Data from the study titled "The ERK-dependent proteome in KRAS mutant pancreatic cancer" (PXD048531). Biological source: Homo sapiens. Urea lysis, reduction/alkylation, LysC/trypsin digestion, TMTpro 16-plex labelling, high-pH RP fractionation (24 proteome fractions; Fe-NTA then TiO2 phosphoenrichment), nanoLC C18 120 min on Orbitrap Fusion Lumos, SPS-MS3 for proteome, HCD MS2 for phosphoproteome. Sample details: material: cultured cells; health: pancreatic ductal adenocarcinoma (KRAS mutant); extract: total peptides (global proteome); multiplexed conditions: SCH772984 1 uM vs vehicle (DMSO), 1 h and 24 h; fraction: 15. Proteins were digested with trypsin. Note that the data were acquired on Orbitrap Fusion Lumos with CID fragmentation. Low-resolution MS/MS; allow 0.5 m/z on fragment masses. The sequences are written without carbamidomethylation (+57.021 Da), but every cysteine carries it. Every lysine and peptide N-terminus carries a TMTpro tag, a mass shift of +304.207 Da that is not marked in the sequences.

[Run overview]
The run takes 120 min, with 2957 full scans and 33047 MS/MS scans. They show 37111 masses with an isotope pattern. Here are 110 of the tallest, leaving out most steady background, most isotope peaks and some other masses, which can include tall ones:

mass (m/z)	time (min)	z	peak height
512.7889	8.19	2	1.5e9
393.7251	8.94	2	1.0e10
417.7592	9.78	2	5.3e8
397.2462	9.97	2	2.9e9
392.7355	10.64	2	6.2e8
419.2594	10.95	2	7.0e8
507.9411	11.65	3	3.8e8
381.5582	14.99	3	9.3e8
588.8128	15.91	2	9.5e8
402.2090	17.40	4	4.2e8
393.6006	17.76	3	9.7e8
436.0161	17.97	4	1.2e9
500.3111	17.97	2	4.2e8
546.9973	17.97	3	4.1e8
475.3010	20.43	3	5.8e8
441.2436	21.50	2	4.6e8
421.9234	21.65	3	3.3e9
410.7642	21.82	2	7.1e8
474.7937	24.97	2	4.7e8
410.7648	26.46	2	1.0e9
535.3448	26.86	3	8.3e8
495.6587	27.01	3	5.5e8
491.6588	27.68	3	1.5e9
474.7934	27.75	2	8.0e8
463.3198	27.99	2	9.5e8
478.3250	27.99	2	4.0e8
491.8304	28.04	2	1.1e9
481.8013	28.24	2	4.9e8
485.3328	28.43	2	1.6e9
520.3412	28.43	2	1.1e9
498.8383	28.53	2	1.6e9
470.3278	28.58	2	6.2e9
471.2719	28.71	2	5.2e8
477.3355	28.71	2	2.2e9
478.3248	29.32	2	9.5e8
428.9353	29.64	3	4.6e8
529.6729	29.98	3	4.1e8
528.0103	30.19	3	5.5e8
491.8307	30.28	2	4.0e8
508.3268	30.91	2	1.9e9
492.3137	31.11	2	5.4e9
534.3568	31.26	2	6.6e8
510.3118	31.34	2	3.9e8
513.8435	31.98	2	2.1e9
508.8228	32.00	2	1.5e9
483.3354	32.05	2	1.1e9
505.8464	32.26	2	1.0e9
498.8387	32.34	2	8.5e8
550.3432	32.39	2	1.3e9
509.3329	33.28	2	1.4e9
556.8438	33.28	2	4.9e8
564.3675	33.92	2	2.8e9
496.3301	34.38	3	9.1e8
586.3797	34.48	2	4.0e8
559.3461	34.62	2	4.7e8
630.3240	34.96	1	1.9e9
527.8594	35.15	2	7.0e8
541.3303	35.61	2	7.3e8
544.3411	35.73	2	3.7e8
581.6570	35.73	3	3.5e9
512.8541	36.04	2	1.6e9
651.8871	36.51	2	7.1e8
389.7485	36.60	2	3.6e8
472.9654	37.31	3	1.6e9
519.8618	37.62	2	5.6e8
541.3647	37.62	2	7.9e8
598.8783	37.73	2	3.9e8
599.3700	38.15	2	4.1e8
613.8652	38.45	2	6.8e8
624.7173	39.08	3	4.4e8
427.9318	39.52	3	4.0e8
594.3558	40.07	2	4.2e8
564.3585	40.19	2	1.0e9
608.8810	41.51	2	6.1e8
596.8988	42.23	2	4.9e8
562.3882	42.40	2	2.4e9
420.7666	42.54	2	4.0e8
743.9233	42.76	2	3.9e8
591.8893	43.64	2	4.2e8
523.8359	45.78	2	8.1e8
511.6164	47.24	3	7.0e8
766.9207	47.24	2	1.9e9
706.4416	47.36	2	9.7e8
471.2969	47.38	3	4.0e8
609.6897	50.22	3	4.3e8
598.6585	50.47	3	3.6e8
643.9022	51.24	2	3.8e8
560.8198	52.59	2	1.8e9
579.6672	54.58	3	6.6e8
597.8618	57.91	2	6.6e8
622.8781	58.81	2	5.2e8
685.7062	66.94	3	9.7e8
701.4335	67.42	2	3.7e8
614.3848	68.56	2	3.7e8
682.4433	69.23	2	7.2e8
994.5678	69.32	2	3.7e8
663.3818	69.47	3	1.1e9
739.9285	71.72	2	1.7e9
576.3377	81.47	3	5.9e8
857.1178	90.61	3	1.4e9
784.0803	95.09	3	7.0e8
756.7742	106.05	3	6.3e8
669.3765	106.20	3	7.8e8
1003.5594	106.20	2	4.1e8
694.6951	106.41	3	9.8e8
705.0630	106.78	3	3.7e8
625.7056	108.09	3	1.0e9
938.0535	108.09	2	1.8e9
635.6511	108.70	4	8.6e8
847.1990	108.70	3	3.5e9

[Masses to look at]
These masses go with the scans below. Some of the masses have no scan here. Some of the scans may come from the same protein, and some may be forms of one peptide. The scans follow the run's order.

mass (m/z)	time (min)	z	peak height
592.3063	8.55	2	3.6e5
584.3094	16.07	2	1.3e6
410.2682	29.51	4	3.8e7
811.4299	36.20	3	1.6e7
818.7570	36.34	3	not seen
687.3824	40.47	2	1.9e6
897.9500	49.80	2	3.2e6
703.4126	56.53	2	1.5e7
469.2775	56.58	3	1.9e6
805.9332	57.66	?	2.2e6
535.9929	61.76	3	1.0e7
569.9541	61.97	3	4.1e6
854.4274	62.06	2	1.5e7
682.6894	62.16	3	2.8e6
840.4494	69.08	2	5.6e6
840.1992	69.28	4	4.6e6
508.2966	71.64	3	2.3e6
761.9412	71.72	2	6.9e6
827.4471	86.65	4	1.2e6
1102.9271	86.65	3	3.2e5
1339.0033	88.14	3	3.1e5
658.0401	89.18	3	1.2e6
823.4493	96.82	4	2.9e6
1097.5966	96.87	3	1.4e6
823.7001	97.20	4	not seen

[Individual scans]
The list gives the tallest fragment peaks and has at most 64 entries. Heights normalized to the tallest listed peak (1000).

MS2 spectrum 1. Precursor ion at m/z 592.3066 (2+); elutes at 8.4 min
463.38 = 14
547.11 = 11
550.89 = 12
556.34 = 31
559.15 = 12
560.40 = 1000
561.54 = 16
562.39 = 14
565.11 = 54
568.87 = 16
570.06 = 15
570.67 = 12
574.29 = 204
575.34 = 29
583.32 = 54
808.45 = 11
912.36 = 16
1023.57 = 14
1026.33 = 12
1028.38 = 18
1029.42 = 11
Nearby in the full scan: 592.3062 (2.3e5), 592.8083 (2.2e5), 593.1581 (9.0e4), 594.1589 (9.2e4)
Marked peaks: prec-H2O++ at 583.32
Peptide call: ASSSM[+15.9949]GAPR, probability 0.90

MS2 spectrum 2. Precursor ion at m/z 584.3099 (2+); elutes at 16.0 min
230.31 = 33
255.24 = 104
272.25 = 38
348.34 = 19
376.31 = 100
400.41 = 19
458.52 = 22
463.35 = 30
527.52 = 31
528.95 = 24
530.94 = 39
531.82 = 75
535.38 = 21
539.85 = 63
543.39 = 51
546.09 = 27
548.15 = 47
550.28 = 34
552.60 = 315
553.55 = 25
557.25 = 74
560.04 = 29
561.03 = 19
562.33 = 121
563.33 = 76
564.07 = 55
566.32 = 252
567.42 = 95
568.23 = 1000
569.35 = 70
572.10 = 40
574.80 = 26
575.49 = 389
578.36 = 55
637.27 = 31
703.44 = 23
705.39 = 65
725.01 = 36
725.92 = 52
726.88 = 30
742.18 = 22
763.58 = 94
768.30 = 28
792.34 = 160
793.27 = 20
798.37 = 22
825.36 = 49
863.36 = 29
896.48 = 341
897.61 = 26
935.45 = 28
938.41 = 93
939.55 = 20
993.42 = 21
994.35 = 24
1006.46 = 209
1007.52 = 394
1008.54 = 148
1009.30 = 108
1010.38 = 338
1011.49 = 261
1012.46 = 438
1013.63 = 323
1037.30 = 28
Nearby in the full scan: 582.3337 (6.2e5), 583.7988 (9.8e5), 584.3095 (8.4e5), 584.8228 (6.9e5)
Marked peaks: y2+ +PR at 272.25, y7+ at 705.39, y8+ +S at 792.34, b1+ +A at 376.31, b2+ +S at 463.35, b3+ +S at 550.28, b4+ +S at 637.27, b5+ +M at 768.30, b6+ +G at 825.36, b7+ +A at 896.48, b8+ +P at 993.42, y2-NH3+ at 255.24, a1+ at 348.34, prec-H2O++ at 575.49, y8+ M+1 at 793.27, b7+ M+1 at 897.61
Peptide call: ASSSMGAPR, probability 0.99

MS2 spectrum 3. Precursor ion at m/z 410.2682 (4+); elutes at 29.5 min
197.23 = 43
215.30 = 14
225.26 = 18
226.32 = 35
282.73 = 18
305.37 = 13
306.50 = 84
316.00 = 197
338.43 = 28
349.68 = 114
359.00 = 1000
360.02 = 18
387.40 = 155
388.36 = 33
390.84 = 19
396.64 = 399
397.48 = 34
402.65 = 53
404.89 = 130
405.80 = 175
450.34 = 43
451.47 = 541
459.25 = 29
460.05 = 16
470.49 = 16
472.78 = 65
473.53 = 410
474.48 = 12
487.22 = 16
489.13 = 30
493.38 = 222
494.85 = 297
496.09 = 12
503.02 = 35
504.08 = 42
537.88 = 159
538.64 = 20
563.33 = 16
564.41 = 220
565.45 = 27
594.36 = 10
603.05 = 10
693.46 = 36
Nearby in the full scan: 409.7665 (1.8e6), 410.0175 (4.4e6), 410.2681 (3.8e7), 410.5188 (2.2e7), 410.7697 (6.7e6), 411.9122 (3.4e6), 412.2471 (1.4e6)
Marked peaks: y1+ +K at 451.47, y1++ at 226.32, y4++ +ARL at 396.64, y7+++ +LLG at 359.00, b2+ +TS at 493.38, b8++ or y7++ at 537.88, y2+ or b3+ at 564.41
Peptide call: TSALLGARLK, probability 0.75

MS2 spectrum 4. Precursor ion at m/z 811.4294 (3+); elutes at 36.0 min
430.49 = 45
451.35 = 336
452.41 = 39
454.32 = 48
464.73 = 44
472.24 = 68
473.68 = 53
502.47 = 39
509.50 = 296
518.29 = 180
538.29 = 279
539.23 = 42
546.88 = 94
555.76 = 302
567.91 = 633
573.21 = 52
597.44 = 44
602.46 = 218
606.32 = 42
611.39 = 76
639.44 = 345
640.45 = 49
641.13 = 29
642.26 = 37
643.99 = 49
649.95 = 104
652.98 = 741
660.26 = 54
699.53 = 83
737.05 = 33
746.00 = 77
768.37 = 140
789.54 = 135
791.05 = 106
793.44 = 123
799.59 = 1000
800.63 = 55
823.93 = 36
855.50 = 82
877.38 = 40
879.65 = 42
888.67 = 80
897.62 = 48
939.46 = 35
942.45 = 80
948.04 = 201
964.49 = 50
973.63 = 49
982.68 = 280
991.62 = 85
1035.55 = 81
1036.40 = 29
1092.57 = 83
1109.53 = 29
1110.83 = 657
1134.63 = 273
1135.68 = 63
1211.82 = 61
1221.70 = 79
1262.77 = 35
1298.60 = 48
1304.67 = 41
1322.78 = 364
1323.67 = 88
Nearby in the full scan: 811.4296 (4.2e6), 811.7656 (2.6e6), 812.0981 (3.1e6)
Marked peaks: y1+ +K at 451.35, y2+ +S at 538.29, y3+ +T at 639.44, y4+ +E at 768.37, y5+ +S at 855.50, y6+ +S at 942.45, y8+ +PA at 1110.83, y8++ at 555.76, y9+ +T at 1211.82, y9++ at 606.32, y10+ +S at 1298.60, y10++ at 649.95, y11++ +V at 699.53, y15++ at 879.65, b5+ at 877.38, b6+ +S at 964.49, b7+ +A at 1035.55, b7++ at 518.29, b8+ +V at 1134.63, b8++ at 567.91, b9+ +S at 1221.70, b9++ at 611.39, b10+ +T at 1322.78, b12++ +PA at 746.00, b13++ +S at 789.54, b15++ +SE at 897.62, b16++ +T at 948.04, y8-H2O+ at 1092.57, b9-H2O++ at 602.46, b10-H2O+ at 1304.67, b10-H2O++ at 652.98, b15-H2O++ at 888.67, b17-H2O++ at 982.68, b17++ or y17-H2O++ at 991.62, y1+ M+1 at 452.41, y2+ M+1 at 539.23, y3+ M+1 at 640.45, b7+ M+1 at 1036.40, b8+ M+1 at 1135.68, b10+ M+1 at 1323.67
Peptide call: QNQTTSAVSTPASSETSK, probability 0.99

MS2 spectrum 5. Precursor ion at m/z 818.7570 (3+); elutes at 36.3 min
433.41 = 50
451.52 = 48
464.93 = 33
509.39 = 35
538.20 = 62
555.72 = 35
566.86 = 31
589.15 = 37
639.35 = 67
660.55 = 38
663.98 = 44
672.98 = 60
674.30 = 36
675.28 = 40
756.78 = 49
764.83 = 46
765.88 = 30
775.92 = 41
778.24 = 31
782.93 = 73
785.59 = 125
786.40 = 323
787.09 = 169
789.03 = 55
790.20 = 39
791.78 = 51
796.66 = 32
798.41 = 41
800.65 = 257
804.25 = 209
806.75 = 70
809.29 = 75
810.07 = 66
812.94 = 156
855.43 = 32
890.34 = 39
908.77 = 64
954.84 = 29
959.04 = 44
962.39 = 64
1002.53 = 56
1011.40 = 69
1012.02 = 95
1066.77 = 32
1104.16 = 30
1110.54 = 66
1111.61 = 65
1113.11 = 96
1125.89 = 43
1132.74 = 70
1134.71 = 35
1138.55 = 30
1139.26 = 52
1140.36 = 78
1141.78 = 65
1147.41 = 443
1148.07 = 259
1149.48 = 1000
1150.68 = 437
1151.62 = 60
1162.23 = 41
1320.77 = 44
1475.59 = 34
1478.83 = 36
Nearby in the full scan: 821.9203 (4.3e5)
Marked peaks: y3+ +TSK at 639.35, y8+ at 1132.74, y10+ +ST at 1320.77, b3+ +QNQ at 675.28, b8+ at 1134.71, b16++ at 959.04, prec-H2O+++ at 812.94
Peptide call: QNQTTSAVSTPASSETSK plus a sodium ion in place of a proton (+21.982 Da), site not determined, probability 0.40

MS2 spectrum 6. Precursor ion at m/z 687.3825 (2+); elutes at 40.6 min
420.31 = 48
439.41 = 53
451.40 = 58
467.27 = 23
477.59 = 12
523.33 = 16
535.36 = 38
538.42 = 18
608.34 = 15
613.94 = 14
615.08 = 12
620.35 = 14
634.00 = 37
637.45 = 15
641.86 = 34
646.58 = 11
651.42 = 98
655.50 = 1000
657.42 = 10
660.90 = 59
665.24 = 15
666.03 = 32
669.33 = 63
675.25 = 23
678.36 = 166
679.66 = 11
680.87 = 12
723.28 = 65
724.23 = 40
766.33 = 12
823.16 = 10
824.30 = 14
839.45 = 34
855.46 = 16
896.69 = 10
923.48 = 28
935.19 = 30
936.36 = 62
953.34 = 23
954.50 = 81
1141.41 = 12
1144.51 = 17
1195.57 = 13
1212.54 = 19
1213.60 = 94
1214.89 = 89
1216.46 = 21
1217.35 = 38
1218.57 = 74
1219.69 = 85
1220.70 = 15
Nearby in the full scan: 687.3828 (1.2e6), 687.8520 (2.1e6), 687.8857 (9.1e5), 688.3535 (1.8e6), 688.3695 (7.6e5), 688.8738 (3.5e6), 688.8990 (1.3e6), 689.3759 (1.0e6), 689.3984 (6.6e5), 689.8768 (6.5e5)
Marked peaks: y1+ +K at 451.40, y3+ +TV at 651.42, y6+ +GMD at 954.50, b1+ +D at 420.31, b4+ +GMD at 723.28, b6+ +TV at 923.48, prec-H2O++ at 678.36, b4+ M+1 at 724.23
Peptide call: DGMDTVK, probability 0.99

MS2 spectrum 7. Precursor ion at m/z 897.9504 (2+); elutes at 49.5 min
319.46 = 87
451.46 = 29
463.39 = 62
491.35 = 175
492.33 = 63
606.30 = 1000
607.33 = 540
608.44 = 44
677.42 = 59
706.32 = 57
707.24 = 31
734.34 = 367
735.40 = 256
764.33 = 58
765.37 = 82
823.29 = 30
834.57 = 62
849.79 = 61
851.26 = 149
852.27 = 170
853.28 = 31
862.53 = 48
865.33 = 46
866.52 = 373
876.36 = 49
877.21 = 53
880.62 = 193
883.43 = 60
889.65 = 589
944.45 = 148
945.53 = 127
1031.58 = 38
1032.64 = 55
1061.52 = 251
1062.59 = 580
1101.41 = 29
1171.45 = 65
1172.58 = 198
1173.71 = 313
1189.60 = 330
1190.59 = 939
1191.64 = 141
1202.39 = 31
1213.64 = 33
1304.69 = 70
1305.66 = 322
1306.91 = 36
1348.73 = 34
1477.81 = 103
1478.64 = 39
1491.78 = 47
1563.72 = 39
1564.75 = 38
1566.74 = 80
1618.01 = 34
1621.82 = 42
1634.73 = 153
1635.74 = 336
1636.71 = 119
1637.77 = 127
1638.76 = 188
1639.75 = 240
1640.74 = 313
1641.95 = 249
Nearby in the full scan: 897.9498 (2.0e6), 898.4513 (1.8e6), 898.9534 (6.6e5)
Marked peaks: y6+ at 677.42, y7+ +S at 764.33, y8+ +S at 851.26, y10+ +PI at 1061.52, y11+ +Q at 1189.60, y12+ +D at 1304.69, b1+ +W at 491.35, b2+ +D at 606.30, b3+ +Q at 734.34, b5+ +PI at 944.45, b6+ +S at 1031.58, b11+ at 1563.72, y11-NH3+ at 1172.58, a1+ at 463.39, a3+ at 706.32, b1+ M+1 at 492.33, b11+ M+1 at 1564.75
Peptide call: WDQPISSTQESGR, probability 0.99

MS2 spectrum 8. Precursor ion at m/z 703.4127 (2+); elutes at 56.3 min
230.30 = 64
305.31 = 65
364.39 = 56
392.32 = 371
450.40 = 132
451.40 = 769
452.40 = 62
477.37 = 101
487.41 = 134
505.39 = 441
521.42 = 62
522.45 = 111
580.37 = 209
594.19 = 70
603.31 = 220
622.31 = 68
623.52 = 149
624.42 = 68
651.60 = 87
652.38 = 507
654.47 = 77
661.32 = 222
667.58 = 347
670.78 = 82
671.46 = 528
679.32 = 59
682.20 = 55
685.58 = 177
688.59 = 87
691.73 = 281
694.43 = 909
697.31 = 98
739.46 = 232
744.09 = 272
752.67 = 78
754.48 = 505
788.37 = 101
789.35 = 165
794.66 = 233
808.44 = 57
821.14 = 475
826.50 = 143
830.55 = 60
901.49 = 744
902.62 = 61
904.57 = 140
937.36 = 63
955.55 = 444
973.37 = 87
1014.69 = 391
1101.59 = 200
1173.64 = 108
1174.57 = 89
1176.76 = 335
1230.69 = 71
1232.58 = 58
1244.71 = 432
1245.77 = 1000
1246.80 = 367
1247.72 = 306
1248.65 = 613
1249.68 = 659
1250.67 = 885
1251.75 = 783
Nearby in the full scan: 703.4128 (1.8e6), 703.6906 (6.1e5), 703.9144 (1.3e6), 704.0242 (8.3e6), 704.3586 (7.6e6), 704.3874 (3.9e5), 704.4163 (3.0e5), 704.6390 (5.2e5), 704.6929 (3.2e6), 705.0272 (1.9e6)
Marked peaks: y1+ +K at 451.40, y2+ +E at 580.37, y3+ +S at 667.58, y4+ +S at 754.48, y5+ +F at 901.49, y6+ +I at 1014.69, b1+ +S at 392.32, b2+ +I at 505.39, b3+ +F at 652.38, b4+ +S at 739.46, b5+ +S at 826.50, b6+ +E at 955.55, b2-H2O+ at 487.41, b5-H2O+ at 808.44, a1+ at 364.39, a2+ at 477.37, prec-H2O++ at 694.43, y1+ M+1 at 452.40, y5+ M+1 at 902.62
Peptide call: SIFSSEK, probability 0.99

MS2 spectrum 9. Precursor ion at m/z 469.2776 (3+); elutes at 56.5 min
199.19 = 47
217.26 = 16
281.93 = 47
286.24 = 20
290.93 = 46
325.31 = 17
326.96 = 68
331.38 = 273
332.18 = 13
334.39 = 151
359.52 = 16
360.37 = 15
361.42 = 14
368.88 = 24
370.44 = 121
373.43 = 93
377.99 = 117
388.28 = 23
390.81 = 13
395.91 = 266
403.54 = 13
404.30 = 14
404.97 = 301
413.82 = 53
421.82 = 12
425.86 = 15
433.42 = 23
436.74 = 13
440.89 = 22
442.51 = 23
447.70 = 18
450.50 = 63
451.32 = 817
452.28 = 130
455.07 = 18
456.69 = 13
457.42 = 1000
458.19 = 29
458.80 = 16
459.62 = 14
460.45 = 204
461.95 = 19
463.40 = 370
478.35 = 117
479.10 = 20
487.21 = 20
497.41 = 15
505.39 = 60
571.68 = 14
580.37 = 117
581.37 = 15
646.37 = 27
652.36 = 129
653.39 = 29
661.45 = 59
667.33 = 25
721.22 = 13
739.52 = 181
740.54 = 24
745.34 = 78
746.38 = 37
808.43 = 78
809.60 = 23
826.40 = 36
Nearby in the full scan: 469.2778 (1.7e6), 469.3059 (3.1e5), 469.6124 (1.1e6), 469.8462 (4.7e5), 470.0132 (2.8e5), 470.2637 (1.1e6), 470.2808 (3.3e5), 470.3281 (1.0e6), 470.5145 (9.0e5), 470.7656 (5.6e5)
The same neutral mass as scan 8, in a different charge state and at about the same time. The peaks in common include scan 8's b2+, b3+, b4+, b5+, y1+, y2+ and y3+.
Marked peaks: y1+ +K at 451.32, y2+ +E at 580.37, y3+ +S at 667.33, y3++ at 334.39, y4++ +S at 377.99, b2+ +SI at 505.39, b3+ +F at 652.36, b4+ +S at 739.52, b4++ at 370.44, b5+ +S at 826.40, b5++ at 413.82, b6++ +E at 478.35, b5-H2O+ at 808.43, b5-H2O++ at 404.97, prec-H2O+++ at 463.40, y1+ M+1 at 452.28, y2+ M+1 at 581.37, b3+ M+1 at 653.39, b4+ M+1 at 740.54, b5-H2O+ M+1 at 809.60
Peptide call: SIFSSEK, probability 0.98

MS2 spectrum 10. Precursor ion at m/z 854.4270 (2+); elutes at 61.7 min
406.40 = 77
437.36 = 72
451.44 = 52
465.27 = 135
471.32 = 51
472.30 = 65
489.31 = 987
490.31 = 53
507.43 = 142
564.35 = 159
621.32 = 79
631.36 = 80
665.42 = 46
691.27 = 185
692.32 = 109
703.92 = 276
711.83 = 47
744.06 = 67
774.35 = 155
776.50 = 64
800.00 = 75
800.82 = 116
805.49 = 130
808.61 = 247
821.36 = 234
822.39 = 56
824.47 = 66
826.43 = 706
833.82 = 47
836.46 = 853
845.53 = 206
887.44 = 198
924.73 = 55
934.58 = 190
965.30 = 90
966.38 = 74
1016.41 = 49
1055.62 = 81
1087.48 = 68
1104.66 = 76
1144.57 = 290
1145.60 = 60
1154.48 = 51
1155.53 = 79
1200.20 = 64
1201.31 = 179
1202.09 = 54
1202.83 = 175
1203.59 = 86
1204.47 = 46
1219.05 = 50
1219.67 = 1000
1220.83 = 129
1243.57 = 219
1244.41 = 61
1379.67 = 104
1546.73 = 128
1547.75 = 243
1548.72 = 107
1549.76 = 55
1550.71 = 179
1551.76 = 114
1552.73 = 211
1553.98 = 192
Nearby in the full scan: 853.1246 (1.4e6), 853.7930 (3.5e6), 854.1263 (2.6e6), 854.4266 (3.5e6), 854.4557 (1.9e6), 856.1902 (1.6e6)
Marked peaks: y4+ at 489.31, y7+ +GLD at 774.35, y8+ +L at 887.44, y9+ +E at 1016.41, y10+ +A at 1087.48, y11+ +G at 1144.57, y12+ +V at 1243.57, b1+ +C at 465.27, b2+ +V at 564.35, b3+ +G at 621.32, b5+ +AE at 821.36, b6+ +L at 934.58, b8+ +GL at 1104.66, b9+ +D at 1219.67, b10+ +C at 1379.67, y4-H2O+ at 471.32, y4-NH3+ at 472.30, a1+ at 437.36, prec-H2O++ at 845.53, y4+ M+1 at 490.31, b5+ M+1 at 822.39, y11+ M+1 at 1145.60, b9+ M+1 at 1220.83, y12+ M+1 at 1244.41
Peptide call: CVGAELGLDCPGR, probability 0.99

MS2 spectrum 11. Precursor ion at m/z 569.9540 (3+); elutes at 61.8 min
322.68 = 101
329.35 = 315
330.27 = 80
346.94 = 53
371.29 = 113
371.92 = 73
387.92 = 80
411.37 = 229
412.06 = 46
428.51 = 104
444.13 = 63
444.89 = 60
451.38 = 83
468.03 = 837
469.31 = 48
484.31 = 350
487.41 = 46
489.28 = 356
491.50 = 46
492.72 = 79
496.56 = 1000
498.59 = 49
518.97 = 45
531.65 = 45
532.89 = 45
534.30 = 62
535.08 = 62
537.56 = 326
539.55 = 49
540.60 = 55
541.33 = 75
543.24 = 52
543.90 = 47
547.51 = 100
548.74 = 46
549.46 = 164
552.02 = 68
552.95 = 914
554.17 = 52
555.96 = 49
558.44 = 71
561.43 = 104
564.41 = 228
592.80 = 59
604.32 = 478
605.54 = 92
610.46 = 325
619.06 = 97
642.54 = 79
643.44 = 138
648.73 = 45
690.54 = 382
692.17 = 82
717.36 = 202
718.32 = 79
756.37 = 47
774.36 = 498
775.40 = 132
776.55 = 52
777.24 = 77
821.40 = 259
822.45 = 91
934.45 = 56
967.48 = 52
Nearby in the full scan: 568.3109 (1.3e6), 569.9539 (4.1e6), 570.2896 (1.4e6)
Same neutral mass as scan 10, at another charge and at about the same time. Shared peaks include scan 10's b5+, y4+ and y7+.
Marked peaks: y3+ +PGR at 329.35, y4+ +C at 489.28, y5+ +D at 604.32, y6+ +L at 717.36, y7+ +G at 774.36, y7++ at 387.92, b5+ at 821.40, b5++ at 411.37, b6++ +L at 468.03, b7++ +G at 496.56, b8++ +L at 552.95, b9++ +D at 610.46, b10++ +C at 690.54, y7-H2O+ at 756.37, y6+ M+1 at 718.32, y7+ M+1 at 775.40, b5+ M+1 at 822.45
Peptide call: CVGAELGLDCPGR, probability 0.99

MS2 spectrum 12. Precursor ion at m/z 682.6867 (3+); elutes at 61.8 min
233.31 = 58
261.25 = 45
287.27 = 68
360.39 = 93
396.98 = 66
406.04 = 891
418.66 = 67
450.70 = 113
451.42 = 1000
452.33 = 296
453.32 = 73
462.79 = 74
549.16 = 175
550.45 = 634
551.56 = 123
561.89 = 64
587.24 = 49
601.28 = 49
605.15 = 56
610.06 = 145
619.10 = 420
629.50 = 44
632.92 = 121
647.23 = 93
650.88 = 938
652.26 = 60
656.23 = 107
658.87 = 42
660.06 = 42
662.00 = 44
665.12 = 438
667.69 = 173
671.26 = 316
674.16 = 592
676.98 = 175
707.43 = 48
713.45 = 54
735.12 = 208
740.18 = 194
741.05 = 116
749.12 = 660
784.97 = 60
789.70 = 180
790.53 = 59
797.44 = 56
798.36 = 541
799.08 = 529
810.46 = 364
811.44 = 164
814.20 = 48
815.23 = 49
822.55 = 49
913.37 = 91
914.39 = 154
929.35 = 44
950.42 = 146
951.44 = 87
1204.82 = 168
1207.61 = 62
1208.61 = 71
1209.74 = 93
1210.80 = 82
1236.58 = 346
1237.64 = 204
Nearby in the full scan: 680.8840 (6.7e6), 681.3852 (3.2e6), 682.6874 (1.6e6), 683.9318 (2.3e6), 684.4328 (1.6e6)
Marked peaks: y1+ +K at 451.42, y2+ +V at 550.45, y3+ +Y at 713.45, y4+ +P at 810.46, y4++ at 406.04, y5++ +N at 462.79, y7++ +N[+0.9840]G at 549.16, y10++ +EDQ at 735.12, y11++ +C at 815.23, b3+ +LCE at 707.43, b4+ +D at 822.55, b5+ +Q at 950.42, b7++ +N[+0.9840]G at 561.89, b8+ +N at 1236.58, b8++ at 619.10, b9++ +P at 667.69, b10++ +Y at 749.12, b11++ +V at 798.36, y8-NH3+ at 1207.61, b8-H2O++ at 610.06, prec-H2O+++ at 676.98, y1+ M+1 at 452.33, y2+ M+1 at 551.56, y4+ M+1 at 811.44, b5+ M+1 at 951.44, b8+ M+1 at 1237.64
Peptide call: LCEDQN[+0.9840]GNPYVK, probability 0.95

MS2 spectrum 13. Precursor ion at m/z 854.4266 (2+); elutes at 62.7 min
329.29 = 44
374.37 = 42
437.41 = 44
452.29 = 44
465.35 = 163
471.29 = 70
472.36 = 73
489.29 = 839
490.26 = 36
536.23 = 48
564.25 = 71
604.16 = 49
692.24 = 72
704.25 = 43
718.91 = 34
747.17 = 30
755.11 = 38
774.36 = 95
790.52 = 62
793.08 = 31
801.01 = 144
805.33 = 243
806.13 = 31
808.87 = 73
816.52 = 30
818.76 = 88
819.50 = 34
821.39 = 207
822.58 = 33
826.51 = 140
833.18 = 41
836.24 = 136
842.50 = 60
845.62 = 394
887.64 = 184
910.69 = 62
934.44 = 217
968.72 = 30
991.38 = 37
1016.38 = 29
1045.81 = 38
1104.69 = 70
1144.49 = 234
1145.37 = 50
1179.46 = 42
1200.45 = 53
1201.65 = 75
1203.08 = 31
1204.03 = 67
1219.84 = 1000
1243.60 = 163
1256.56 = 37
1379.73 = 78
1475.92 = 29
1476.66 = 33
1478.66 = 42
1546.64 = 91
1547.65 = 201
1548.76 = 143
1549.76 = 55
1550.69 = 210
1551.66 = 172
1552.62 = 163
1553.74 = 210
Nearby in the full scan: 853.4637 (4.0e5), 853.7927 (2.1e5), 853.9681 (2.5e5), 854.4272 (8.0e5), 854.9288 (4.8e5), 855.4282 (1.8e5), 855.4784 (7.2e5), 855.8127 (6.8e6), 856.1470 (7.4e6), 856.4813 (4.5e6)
Same precursor as scan 10. The peaks in common include that scan's b9+, b10+, y4+, y7+, y8+, y9+, y11+ and y12+.
Marked peaks: y3+ +PGR at 329.29, y4+ +C at 489.29, y5+ +D at 604.16, y7+ +GL at 774.36, y8+ +L at 887.64, y9+ +E at 1016.38, y11+ +GA at 1144.49, y12+ +V at 1243.60, b1+ +C at 465.35, b2+ +V at 564.25, b4+ +GA at 692.24, b5+ +E at 821.39, b6+ +L at 934.44, b7+ +G at 991.38, b8+ +L at 1104.69, b9+ +D at 1219.84, b10+ +C at 1379.73, b11+ +P at 1476.66, y4-H2O+ at 471.29, y4-NH3+ at 472.36, b9-H2O+ at 1201.65, a1+ at 437.41, a2+ at 536.23, prec-H2O++ at 845.62, y4+ M+1 at 490.26, b5+ M+1 at 822.58, y11+ M+1 at 1145.37
Peptide call: CVGAELGLDCPGR, probability 0.99

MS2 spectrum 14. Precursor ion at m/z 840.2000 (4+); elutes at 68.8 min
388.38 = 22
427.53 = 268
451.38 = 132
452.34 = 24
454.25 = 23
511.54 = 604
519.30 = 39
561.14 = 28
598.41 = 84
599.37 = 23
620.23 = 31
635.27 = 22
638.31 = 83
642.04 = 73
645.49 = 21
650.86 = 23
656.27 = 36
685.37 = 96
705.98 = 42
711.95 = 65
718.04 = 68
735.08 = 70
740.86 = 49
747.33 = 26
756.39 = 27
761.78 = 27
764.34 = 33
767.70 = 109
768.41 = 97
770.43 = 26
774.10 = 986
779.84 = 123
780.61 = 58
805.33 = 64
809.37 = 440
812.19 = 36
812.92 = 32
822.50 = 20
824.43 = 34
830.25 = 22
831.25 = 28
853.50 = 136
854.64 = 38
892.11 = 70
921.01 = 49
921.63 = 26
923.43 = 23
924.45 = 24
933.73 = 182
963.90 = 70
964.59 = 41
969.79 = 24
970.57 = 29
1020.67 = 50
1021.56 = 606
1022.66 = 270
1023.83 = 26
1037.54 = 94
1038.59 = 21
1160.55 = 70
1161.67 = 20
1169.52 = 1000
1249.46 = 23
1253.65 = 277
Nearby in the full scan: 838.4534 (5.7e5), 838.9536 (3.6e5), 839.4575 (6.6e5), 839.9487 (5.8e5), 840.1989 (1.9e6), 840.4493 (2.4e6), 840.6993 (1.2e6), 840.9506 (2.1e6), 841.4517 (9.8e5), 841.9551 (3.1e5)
Marked peaks: y1+ +K at 451.38, y2+ +F at 598.41, y3+ +S at 685.37, y4+ +A at 756.39, y5+ +P at 853.50, y5++ at 427.53, y7+ +PA at 1021.56, y7++ at 511.54, b3+ +CVA at 635.27, b5+ +CQ at 923.43, b6+ +N at 1037.54, b11++ at 933.73, b16++ at 1169.52, y1+ M+1 at 452.34, y2+ M+1 at 599.37, y5+ M+1 at 854.64, y7+ M+1 at 1022.66, b6+ M+1 at 1038.59
Peptide call: CVACQNPDKPSPSTSVPAPASFK, probability 0.99

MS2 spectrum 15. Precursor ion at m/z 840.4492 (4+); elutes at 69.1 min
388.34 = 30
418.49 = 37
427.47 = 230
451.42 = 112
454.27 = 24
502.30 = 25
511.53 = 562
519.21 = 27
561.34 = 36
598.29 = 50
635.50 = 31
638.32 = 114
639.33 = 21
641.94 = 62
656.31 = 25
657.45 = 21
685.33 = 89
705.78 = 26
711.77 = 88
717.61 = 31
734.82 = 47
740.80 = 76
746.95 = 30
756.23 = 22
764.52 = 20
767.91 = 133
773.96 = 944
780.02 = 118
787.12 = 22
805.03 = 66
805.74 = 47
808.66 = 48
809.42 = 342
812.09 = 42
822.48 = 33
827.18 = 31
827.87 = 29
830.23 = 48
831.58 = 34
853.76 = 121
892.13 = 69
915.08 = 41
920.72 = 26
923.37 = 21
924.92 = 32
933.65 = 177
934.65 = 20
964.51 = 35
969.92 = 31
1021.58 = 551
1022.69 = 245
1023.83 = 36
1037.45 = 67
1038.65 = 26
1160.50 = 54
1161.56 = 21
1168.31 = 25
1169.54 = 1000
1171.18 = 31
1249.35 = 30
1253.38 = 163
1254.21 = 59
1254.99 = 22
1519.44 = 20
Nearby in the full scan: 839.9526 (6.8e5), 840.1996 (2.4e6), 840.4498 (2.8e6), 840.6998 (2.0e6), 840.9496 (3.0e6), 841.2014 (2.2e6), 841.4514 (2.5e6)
Marked peaks: y1+ +K at 451.42, y2+ +F at 598.29, y3+ +S at 685.33, y5+ +PA at 853.76, y5++ at 427.47, y7+ +PA at 1021.58, y7++ at 511.53, y12++ at 746.95, b3+ +CVA at 635.50, b5+ +CQ at 923.37, b6+ +N at 1037.45, b11++ at 933.65, b16++ at 1169.54, b18++ +PA at 1253.38, y7+ M+1 at 1022.69
Peptide call: CVACQNPDKPSPSTSVPAPASFK as its M+1 isotope, probability 0.99

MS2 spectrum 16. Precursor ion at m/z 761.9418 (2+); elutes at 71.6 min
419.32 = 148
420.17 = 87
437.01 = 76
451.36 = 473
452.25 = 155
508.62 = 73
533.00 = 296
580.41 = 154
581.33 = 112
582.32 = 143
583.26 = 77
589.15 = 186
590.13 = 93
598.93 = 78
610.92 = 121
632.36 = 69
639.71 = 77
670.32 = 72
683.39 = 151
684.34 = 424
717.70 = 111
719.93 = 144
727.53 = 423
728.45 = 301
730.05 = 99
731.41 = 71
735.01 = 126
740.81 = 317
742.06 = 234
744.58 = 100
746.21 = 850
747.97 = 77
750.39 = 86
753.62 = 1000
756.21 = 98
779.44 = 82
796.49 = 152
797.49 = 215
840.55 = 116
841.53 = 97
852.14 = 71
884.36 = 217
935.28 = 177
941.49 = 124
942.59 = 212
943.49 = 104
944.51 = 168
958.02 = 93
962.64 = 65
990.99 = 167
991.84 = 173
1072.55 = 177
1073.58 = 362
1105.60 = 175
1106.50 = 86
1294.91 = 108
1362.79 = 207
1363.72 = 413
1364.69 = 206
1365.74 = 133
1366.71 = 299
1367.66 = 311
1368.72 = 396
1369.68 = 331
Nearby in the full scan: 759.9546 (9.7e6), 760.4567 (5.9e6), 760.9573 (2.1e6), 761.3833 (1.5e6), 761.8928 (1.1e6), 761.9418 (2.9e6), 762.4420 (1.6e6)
Marked peaks: y1+ +K at 451.36, y2+ +E at 580.41, y3+ +F at 727.53, y4+ +I at 840.55, y5+ +T at 941.49, b1+ +N at 419.32, b2+ +Y at 582.32, b3+ +T at 683.39, b4+ +I at 796.49, b6+ +FE at 1072.55, b4-NH3+ at 779.44, y1+ M+1 at 452.25
Peptide call: NYTIFEK, probability 0.99

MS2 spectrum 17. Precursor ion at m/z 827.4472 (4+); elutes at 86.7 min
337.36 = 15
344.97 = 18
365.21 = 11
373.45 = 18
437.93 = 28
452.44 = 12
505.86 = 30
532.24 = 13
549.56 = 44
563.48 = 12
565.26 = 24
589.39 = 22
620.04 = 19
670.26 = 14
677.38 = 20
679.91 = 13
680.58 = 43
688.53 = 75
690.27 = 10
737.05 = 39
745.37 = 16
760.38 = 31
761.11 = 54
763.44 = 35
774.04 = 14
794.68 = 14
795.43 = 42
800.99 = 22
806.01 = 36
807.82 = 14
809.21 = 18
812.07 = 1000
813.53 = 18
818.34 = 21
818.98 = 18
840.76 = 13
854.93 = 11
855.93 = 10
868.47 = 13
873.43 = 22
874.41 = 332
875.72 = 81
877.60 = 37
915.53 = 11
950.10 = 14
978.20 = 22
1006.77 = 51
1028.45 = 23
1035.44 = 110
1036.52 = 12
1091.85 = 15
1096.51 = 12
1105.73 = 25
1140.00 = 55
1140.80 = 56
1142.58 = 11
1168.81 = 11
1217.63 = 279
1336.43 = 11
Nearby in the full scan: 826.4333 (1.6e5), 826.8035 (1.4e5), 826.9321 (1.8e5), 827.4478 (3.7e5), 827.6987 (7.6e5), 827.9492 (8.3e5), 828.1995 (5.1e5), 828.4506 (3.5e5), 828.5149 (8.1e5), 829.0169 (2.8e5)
Marked peaks: y10++ at 549.56, y17++ at 877.60, y20++ +GGS at 978.20, y21++ +G at 1006.77, y22++ +G at 1035.44, y24++ +PL at 1140.00, y26++ +PG at 1217.63, y26+++ at 812.07, b4+ at 589.39, b5+ +V at 688.53, b7+ +GE at 874.41, b9+ +PG at 1028.45, b23++ at 1105.73
Peptide call: GGLGVGEPGPLGGGGSGGPQM[+15.9949]GLPPPPPALRPR, probability 0.90

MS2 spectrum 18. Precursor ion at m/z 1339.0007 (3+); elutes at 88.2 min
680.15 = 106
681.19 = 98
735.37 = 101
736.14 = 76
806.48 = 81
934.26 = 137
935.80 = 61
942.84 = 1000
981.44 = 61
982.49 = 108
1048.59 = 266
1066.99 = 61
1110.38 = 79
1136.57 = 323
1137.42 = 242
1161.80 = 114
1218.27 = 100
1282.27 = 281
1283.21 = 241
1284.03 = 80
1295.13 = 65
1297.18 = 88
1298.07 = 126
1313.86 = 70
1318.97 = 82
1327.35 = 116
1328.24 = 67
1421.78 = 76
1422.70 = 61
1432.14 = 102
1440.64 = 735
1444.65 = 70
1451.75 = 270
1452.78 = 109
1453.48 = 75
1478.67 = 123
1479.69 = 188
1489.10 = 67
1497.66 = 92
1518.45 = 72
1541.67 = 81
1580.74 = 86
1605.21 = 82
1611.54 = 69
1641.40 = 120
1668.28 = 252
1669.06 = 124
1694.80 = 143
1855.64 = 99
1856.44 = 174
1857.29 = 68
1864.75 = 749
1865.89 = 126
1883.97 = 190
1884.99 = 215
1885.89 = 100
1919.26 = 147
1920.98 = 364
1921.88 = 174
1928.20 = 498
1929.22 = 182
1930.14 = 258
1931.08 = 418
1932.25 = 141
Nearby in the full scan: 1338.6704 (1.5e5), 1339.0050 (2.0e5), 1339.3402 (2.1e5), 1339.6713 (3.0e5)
Marked peaks: y7+ at 982.49, y12+ at 1479.69, y13+ +T at 1580.74, y14+ +N at 1694.80, y22++ at 1440.64, y23++ +D at 1497.66, y24++ +S at 1541.67, y26++ +GA at 1605.21, b6+ at 735.37, b7+ +A at 806.48, b11+ at 1136.57, b14+ +TTI at 1451.75, b15+ +K at 1883.97, b15++ at 942.84, b20++ at 1218.27, b22++ +TG at 1297.18, b31++ at 1864.75, b31-H2O++ at 1855.64, b28++ or y28-NH3++ at 1668.28, b32++ or y16+ at 1920.98, b11+ M+1 at 1137.42, b15+ M+1 at 1884.99
Peptide call: GSGTGAAGASDTTIKPNPENTGPTLEWDN[+0.9840]YDLR, probability 0.45; else GSGTGAAGASDTTIKPNPEN[+0.9840]TGPTLEWDNYDLR, probability 0.05

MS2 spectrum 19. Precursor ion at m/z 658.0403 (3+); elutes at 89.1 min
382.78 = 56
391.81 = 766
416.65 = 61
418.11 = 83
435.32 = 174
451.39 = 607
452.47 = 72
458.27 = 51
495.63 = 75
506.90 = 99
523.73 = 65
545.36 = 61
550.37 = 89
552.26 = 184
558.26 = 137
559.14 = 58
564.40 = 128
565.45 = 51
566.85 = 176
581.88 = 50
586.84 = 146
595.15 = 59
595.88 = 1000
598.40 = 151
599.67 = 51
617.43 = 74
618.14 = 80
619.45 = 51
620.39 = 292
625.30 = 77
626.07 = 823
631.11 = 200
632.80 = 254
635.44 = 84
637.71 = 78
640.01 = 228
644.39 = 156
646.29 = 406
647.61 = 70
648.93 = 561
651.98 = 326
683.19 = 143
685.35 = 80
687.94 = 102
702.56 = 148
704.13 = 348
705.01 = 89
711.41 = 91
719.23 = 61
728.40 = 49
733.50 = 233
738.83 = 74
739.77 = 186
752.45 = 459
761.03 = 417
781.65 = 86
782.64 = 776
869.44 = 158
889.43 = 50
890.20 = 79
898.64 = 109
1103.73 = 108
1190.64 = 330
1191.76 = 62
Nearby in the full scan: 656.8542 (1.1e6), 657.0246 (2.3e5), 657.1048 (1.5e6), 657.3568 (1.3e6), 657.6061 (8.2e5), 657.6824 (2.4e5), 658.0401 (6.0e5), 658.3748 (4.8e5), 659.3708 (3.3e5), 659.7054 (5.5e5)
Marked peaks: y1+ +K at 451.39, y2+ +F at 598.40, y3+ +S at 685.35, y4+ +P at 782.64, y4++ at 391.81, y5+ +S at 869.44, y5++ at 435.32, y8++ +PCL at 620.39, b3+ +ELV at 646.29, b4+ +S at 733.50, b7+ +PCL at 1103.73, b7++ at 552.26, b8+ +S at 1190.64, b8++ at 595.88, b9++ +P at 644.39, b10++ +S at 687.94, b8-H2O++ at 586.84, b9-H2O++ at 635.44, b11-H2O++ at 752.45, prec-H2O+++ at 651.98, y1+ M+1 at 452.47, b8+ M+1 at 1191.76
Peptide call: ELVSPCLSPSFK, probability 0.99

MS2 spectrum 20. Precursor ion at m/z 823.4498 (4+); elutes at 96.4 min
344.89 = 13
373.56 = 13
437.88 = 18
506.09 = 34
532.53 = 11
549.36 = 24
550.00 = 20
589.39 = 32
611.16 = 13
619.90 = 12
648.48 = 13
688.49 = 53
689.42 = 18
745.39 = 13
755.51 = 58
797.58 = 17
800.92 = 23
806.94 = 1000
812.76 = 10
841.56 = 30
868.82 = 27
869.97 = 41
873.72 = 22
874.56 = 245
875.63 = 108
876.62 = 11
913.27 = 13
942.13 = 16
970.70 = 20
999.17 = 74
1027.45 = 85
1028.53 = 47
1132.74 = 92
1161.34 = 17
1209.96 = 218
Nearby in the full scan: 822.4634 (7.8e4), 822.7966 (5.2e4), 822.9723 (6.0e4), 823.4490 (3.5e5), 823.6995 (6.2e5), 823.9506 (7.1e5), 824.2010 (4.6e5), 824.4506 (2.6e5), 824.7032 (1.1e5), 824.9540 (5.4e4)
Against scan 17, this peptide measures about 15.99 Da lighter. The peaks in common include that scan's b4+, b5+, b7+ and y10++. Moved by the same mass, divided by the ion's charge: scan 17's y17++ to 869.97, y22++ to 1027.45.
Marked peaks: y10++ at 549.36, y17++ at 869.97, y22++ at 1027.45, y28+++ at 868.82, b4+ at 589.39, b5+ +V at 688.49, b7+ +GE at 874.56, b5+ M+1 at 689.42, b7+ M+1 at 875.63
Peptide call: GGLGVGEPGPLGGGGSGGPQMGLPPPPPALRPR, probability 0.90

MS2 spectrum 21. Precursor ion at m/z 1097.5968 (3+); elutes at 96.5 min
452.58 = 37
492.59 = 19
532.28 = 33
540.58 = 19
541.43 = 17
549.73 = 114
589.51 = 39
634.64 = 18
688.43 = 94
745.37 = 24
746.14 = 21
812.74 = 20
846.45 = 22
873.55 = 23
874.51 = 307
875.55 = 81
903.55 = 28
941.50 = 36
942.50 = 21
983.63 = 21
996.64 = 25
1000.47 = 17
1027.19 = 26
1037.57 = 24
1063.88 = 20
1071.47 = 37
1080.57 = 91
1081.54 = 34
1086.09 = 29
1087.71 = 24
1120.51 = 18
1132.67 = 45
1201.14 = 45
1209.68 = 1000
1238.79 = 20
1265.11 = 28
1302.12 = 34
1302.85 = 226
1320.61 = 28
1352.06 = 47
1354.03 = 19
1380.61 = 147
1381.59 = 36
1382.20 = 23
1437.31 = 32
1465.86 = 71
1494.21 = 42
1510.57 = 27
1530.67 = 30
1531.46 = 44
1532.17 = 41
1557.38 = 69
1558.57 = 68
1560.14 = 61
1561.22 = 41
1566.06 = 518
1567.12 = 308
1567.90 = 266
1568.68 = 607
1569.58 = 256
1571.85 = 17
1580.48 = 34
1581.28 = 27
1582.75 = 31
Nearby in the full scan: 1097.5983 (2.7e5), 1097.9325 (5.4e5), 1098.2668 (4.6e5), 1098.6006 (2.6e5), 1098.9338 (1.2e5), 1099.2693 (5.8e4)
Same neutral mass as scan 20, at another charge and at about the same time. Shared peaks include scan 20's b4+, b5+, b7+, y10++ and y22++.
Marked peaks: y8+ at 903.55, y10++ +PP at 549.73, y19++ at 941.50, y22++ +GGG at 1027.19, y28++ at 1302.12, y30++ +GV at 1380.61, b3+ +GGL at 532.28, b4+ +G at 589.51, b5+ +V at 688.43, b6+ +G at 745.37, b7+ +E at 874.51, b11+ at 1238.79, b31++ at 1510.57, y9-NH3+ at 983.63, y10-NH3+ at 1080.57, b7+ M+1 at 875.55, y10-NH3+ M+1 at 1081.54
Peptide call: GGLGVGEPGPLGGGGSGGPQMGLPPPPPALRPR, probability 0.90

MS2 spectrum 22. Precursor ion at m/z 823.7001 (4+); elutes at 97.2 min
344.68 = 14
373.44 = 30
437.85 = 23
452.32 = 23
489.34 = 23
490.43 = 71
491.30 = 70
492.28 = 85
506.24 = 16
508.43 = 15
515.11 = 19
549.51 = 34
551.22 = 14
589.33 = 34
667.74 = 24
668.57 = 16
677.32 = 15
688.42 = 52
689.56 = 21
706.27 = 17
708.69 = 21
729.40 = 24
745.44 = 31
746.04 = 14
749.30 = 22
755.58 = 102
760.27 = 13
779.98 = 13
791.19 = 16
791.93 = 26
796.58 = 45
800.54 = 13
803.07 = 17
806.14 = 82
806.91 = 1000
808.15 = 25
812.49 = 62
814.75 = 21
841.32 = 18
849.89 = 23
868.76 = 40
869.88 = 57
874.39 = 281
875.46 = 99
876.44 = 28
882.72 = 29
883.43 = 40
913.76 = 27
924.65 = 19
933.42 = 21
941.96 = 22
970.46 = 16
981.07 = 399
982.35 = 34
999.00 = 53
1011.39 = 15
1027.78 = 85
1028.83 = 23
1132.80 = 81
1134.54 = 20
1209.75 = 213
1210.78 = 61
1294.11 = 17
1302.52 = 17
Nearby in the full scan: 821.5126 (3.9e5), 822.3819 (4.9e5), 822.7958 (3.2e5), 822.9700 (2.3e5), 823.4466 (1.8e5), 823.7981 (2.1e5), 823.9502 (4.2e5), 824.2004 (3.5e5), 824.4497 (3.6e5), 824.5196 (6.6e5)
Against scan 20, the neutral mass is about 1.00 Da heavier. Shared peaks include that scan's b4+, b5+, b7+, y10++, y17++ and y22++.
Marked peaks: y8++ at 452.32, y10++ +PP at 549.51, y17++ at 869.88, y18++ +S at 913.76, y19++ +G at 941.96, y21++ +GG at 999.00, y22++ +G at 1027.78, y24++ +PL at 1132.80, y24+++ at 755.58, y26++ +PG at 1209.75, y26+++ at 806.91, b4+ at 589.33, b5+ +V at 688.42, b6+ +G at 745.44, b7+ +E at 874.39, b17++ at 806.14, b5+ M+1 at 689.56, b7+ M+1 at 875.46
Peptide call: GGLGVGEPGPLGGGGSGGPQ[+0.9840]MGLPPPPPALRPR, probability 0.55; else GGLGVGEPGPLGGGGSGGPQMGLPPPPPALRPR as its M+1 isotope, probability 0.35

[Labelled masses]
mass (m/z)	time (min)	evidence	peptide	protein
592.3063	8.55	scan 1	ASSSM[+15.9949]GAPR	ZC3H7B
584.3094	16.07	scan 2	ASSSMGAPR	ZC3H7B
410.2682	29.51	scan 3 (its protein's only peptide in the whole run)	TSALLGARLK (uncertain)	POLN, if the peptide is right (rests on one peptide)
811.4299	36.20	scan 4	QNQTTSAVSTPASSETSK	RANBP2
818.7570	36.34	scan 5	QNQTTSAVSTPASSETSK with a sodium ion in place of a proton (+21.982 Da) (unlocalised) (only a guess)	RANBP2, if the peptide is right
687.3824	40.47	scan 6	DGMDTVK	RANBP2
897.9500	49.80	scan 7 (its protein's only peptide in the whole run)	WDQPISSTQESGR	C6orf47 (rests on one peptide)
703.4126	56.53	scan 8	SIFSSEK	RANBP2
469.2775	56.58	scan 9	SIFSSEK	RANBP2
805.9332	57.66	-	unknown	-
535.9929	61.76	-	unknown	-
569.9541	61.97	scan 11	CVGAELGLDCPGR	UPP1
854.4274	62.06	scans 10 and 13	CVGAELGLDCPGR	UPP1
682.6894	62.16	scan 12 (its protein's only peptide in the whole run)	LCEDQN[+0.9840]GNPYVK	KIF20A (rests on one peptide)
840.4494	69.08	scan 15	CVACQNPDKPSPSTSVPAPASFK as its M+1 isotope	RANBP2
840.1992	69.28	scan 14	CVACQNPDKPSPSTSVPAPASFK	RANBP2
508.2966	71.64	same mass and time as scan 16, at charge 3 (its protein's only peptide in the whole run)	NYTIFEK	CRNKL1 (rests on one peptide)
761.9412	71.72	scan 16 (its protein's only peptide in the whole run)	NYTIFEK	CRNKL1 (rests on one peptide)
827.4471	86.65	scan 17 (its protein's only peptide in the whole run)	GGLGVGEPGPLGGGGSGGPQM[+15.9949]GLPPPPPALRPR	GIPC1 (rests on one peptide)
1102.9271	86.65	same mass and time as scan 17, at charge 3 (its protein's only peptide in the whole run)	GGLGVGEPGPLGGGGSGGPQM[+15.9949]GLPPPPPALRPR	GIPC1 (rests on one peptide)
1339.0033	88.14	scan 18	GSGTGAAGASDTTIKPNPENTGPTLEWDN[+0.9840]YDLR (only a guess)	RANBP2 (or a close relative), if the peptide is right
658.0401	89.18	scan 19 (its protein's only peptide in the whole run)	ELVSPCLSPSFK	ENTPD6 (rests on one peptide)
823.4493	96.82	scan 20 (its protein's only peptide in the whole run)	GGLGVGEPGPLGGGGSGGPQMGLPPPPPALRPR	GIPC1 (rests on one peptide)
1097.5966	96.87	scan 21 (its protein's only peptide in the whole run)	GGLGVGEPGPLGGGGSGGPQMGLPPPPPALRPR	GIPC1 (rests on one peptide)
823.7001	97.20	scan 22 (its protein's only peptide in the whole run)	GGLGVGEPGPLGGGGSGGPQ[+0.9840]MGLPPPPPALRPR (uncertain)	GIPC1 (rests on one peptide)

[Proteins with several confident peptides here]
- Scans 4, 6, 8, 9, 14 and 15: 4 peptides of E3 SUMO-protein ligase RanBP2 (RANBP2, P49792). These scans cover residues 1563-1585, 1635-1652, 2523-2529 and 3194-3200 of its 3224 residues. Scans 5 and 18 may belong here too.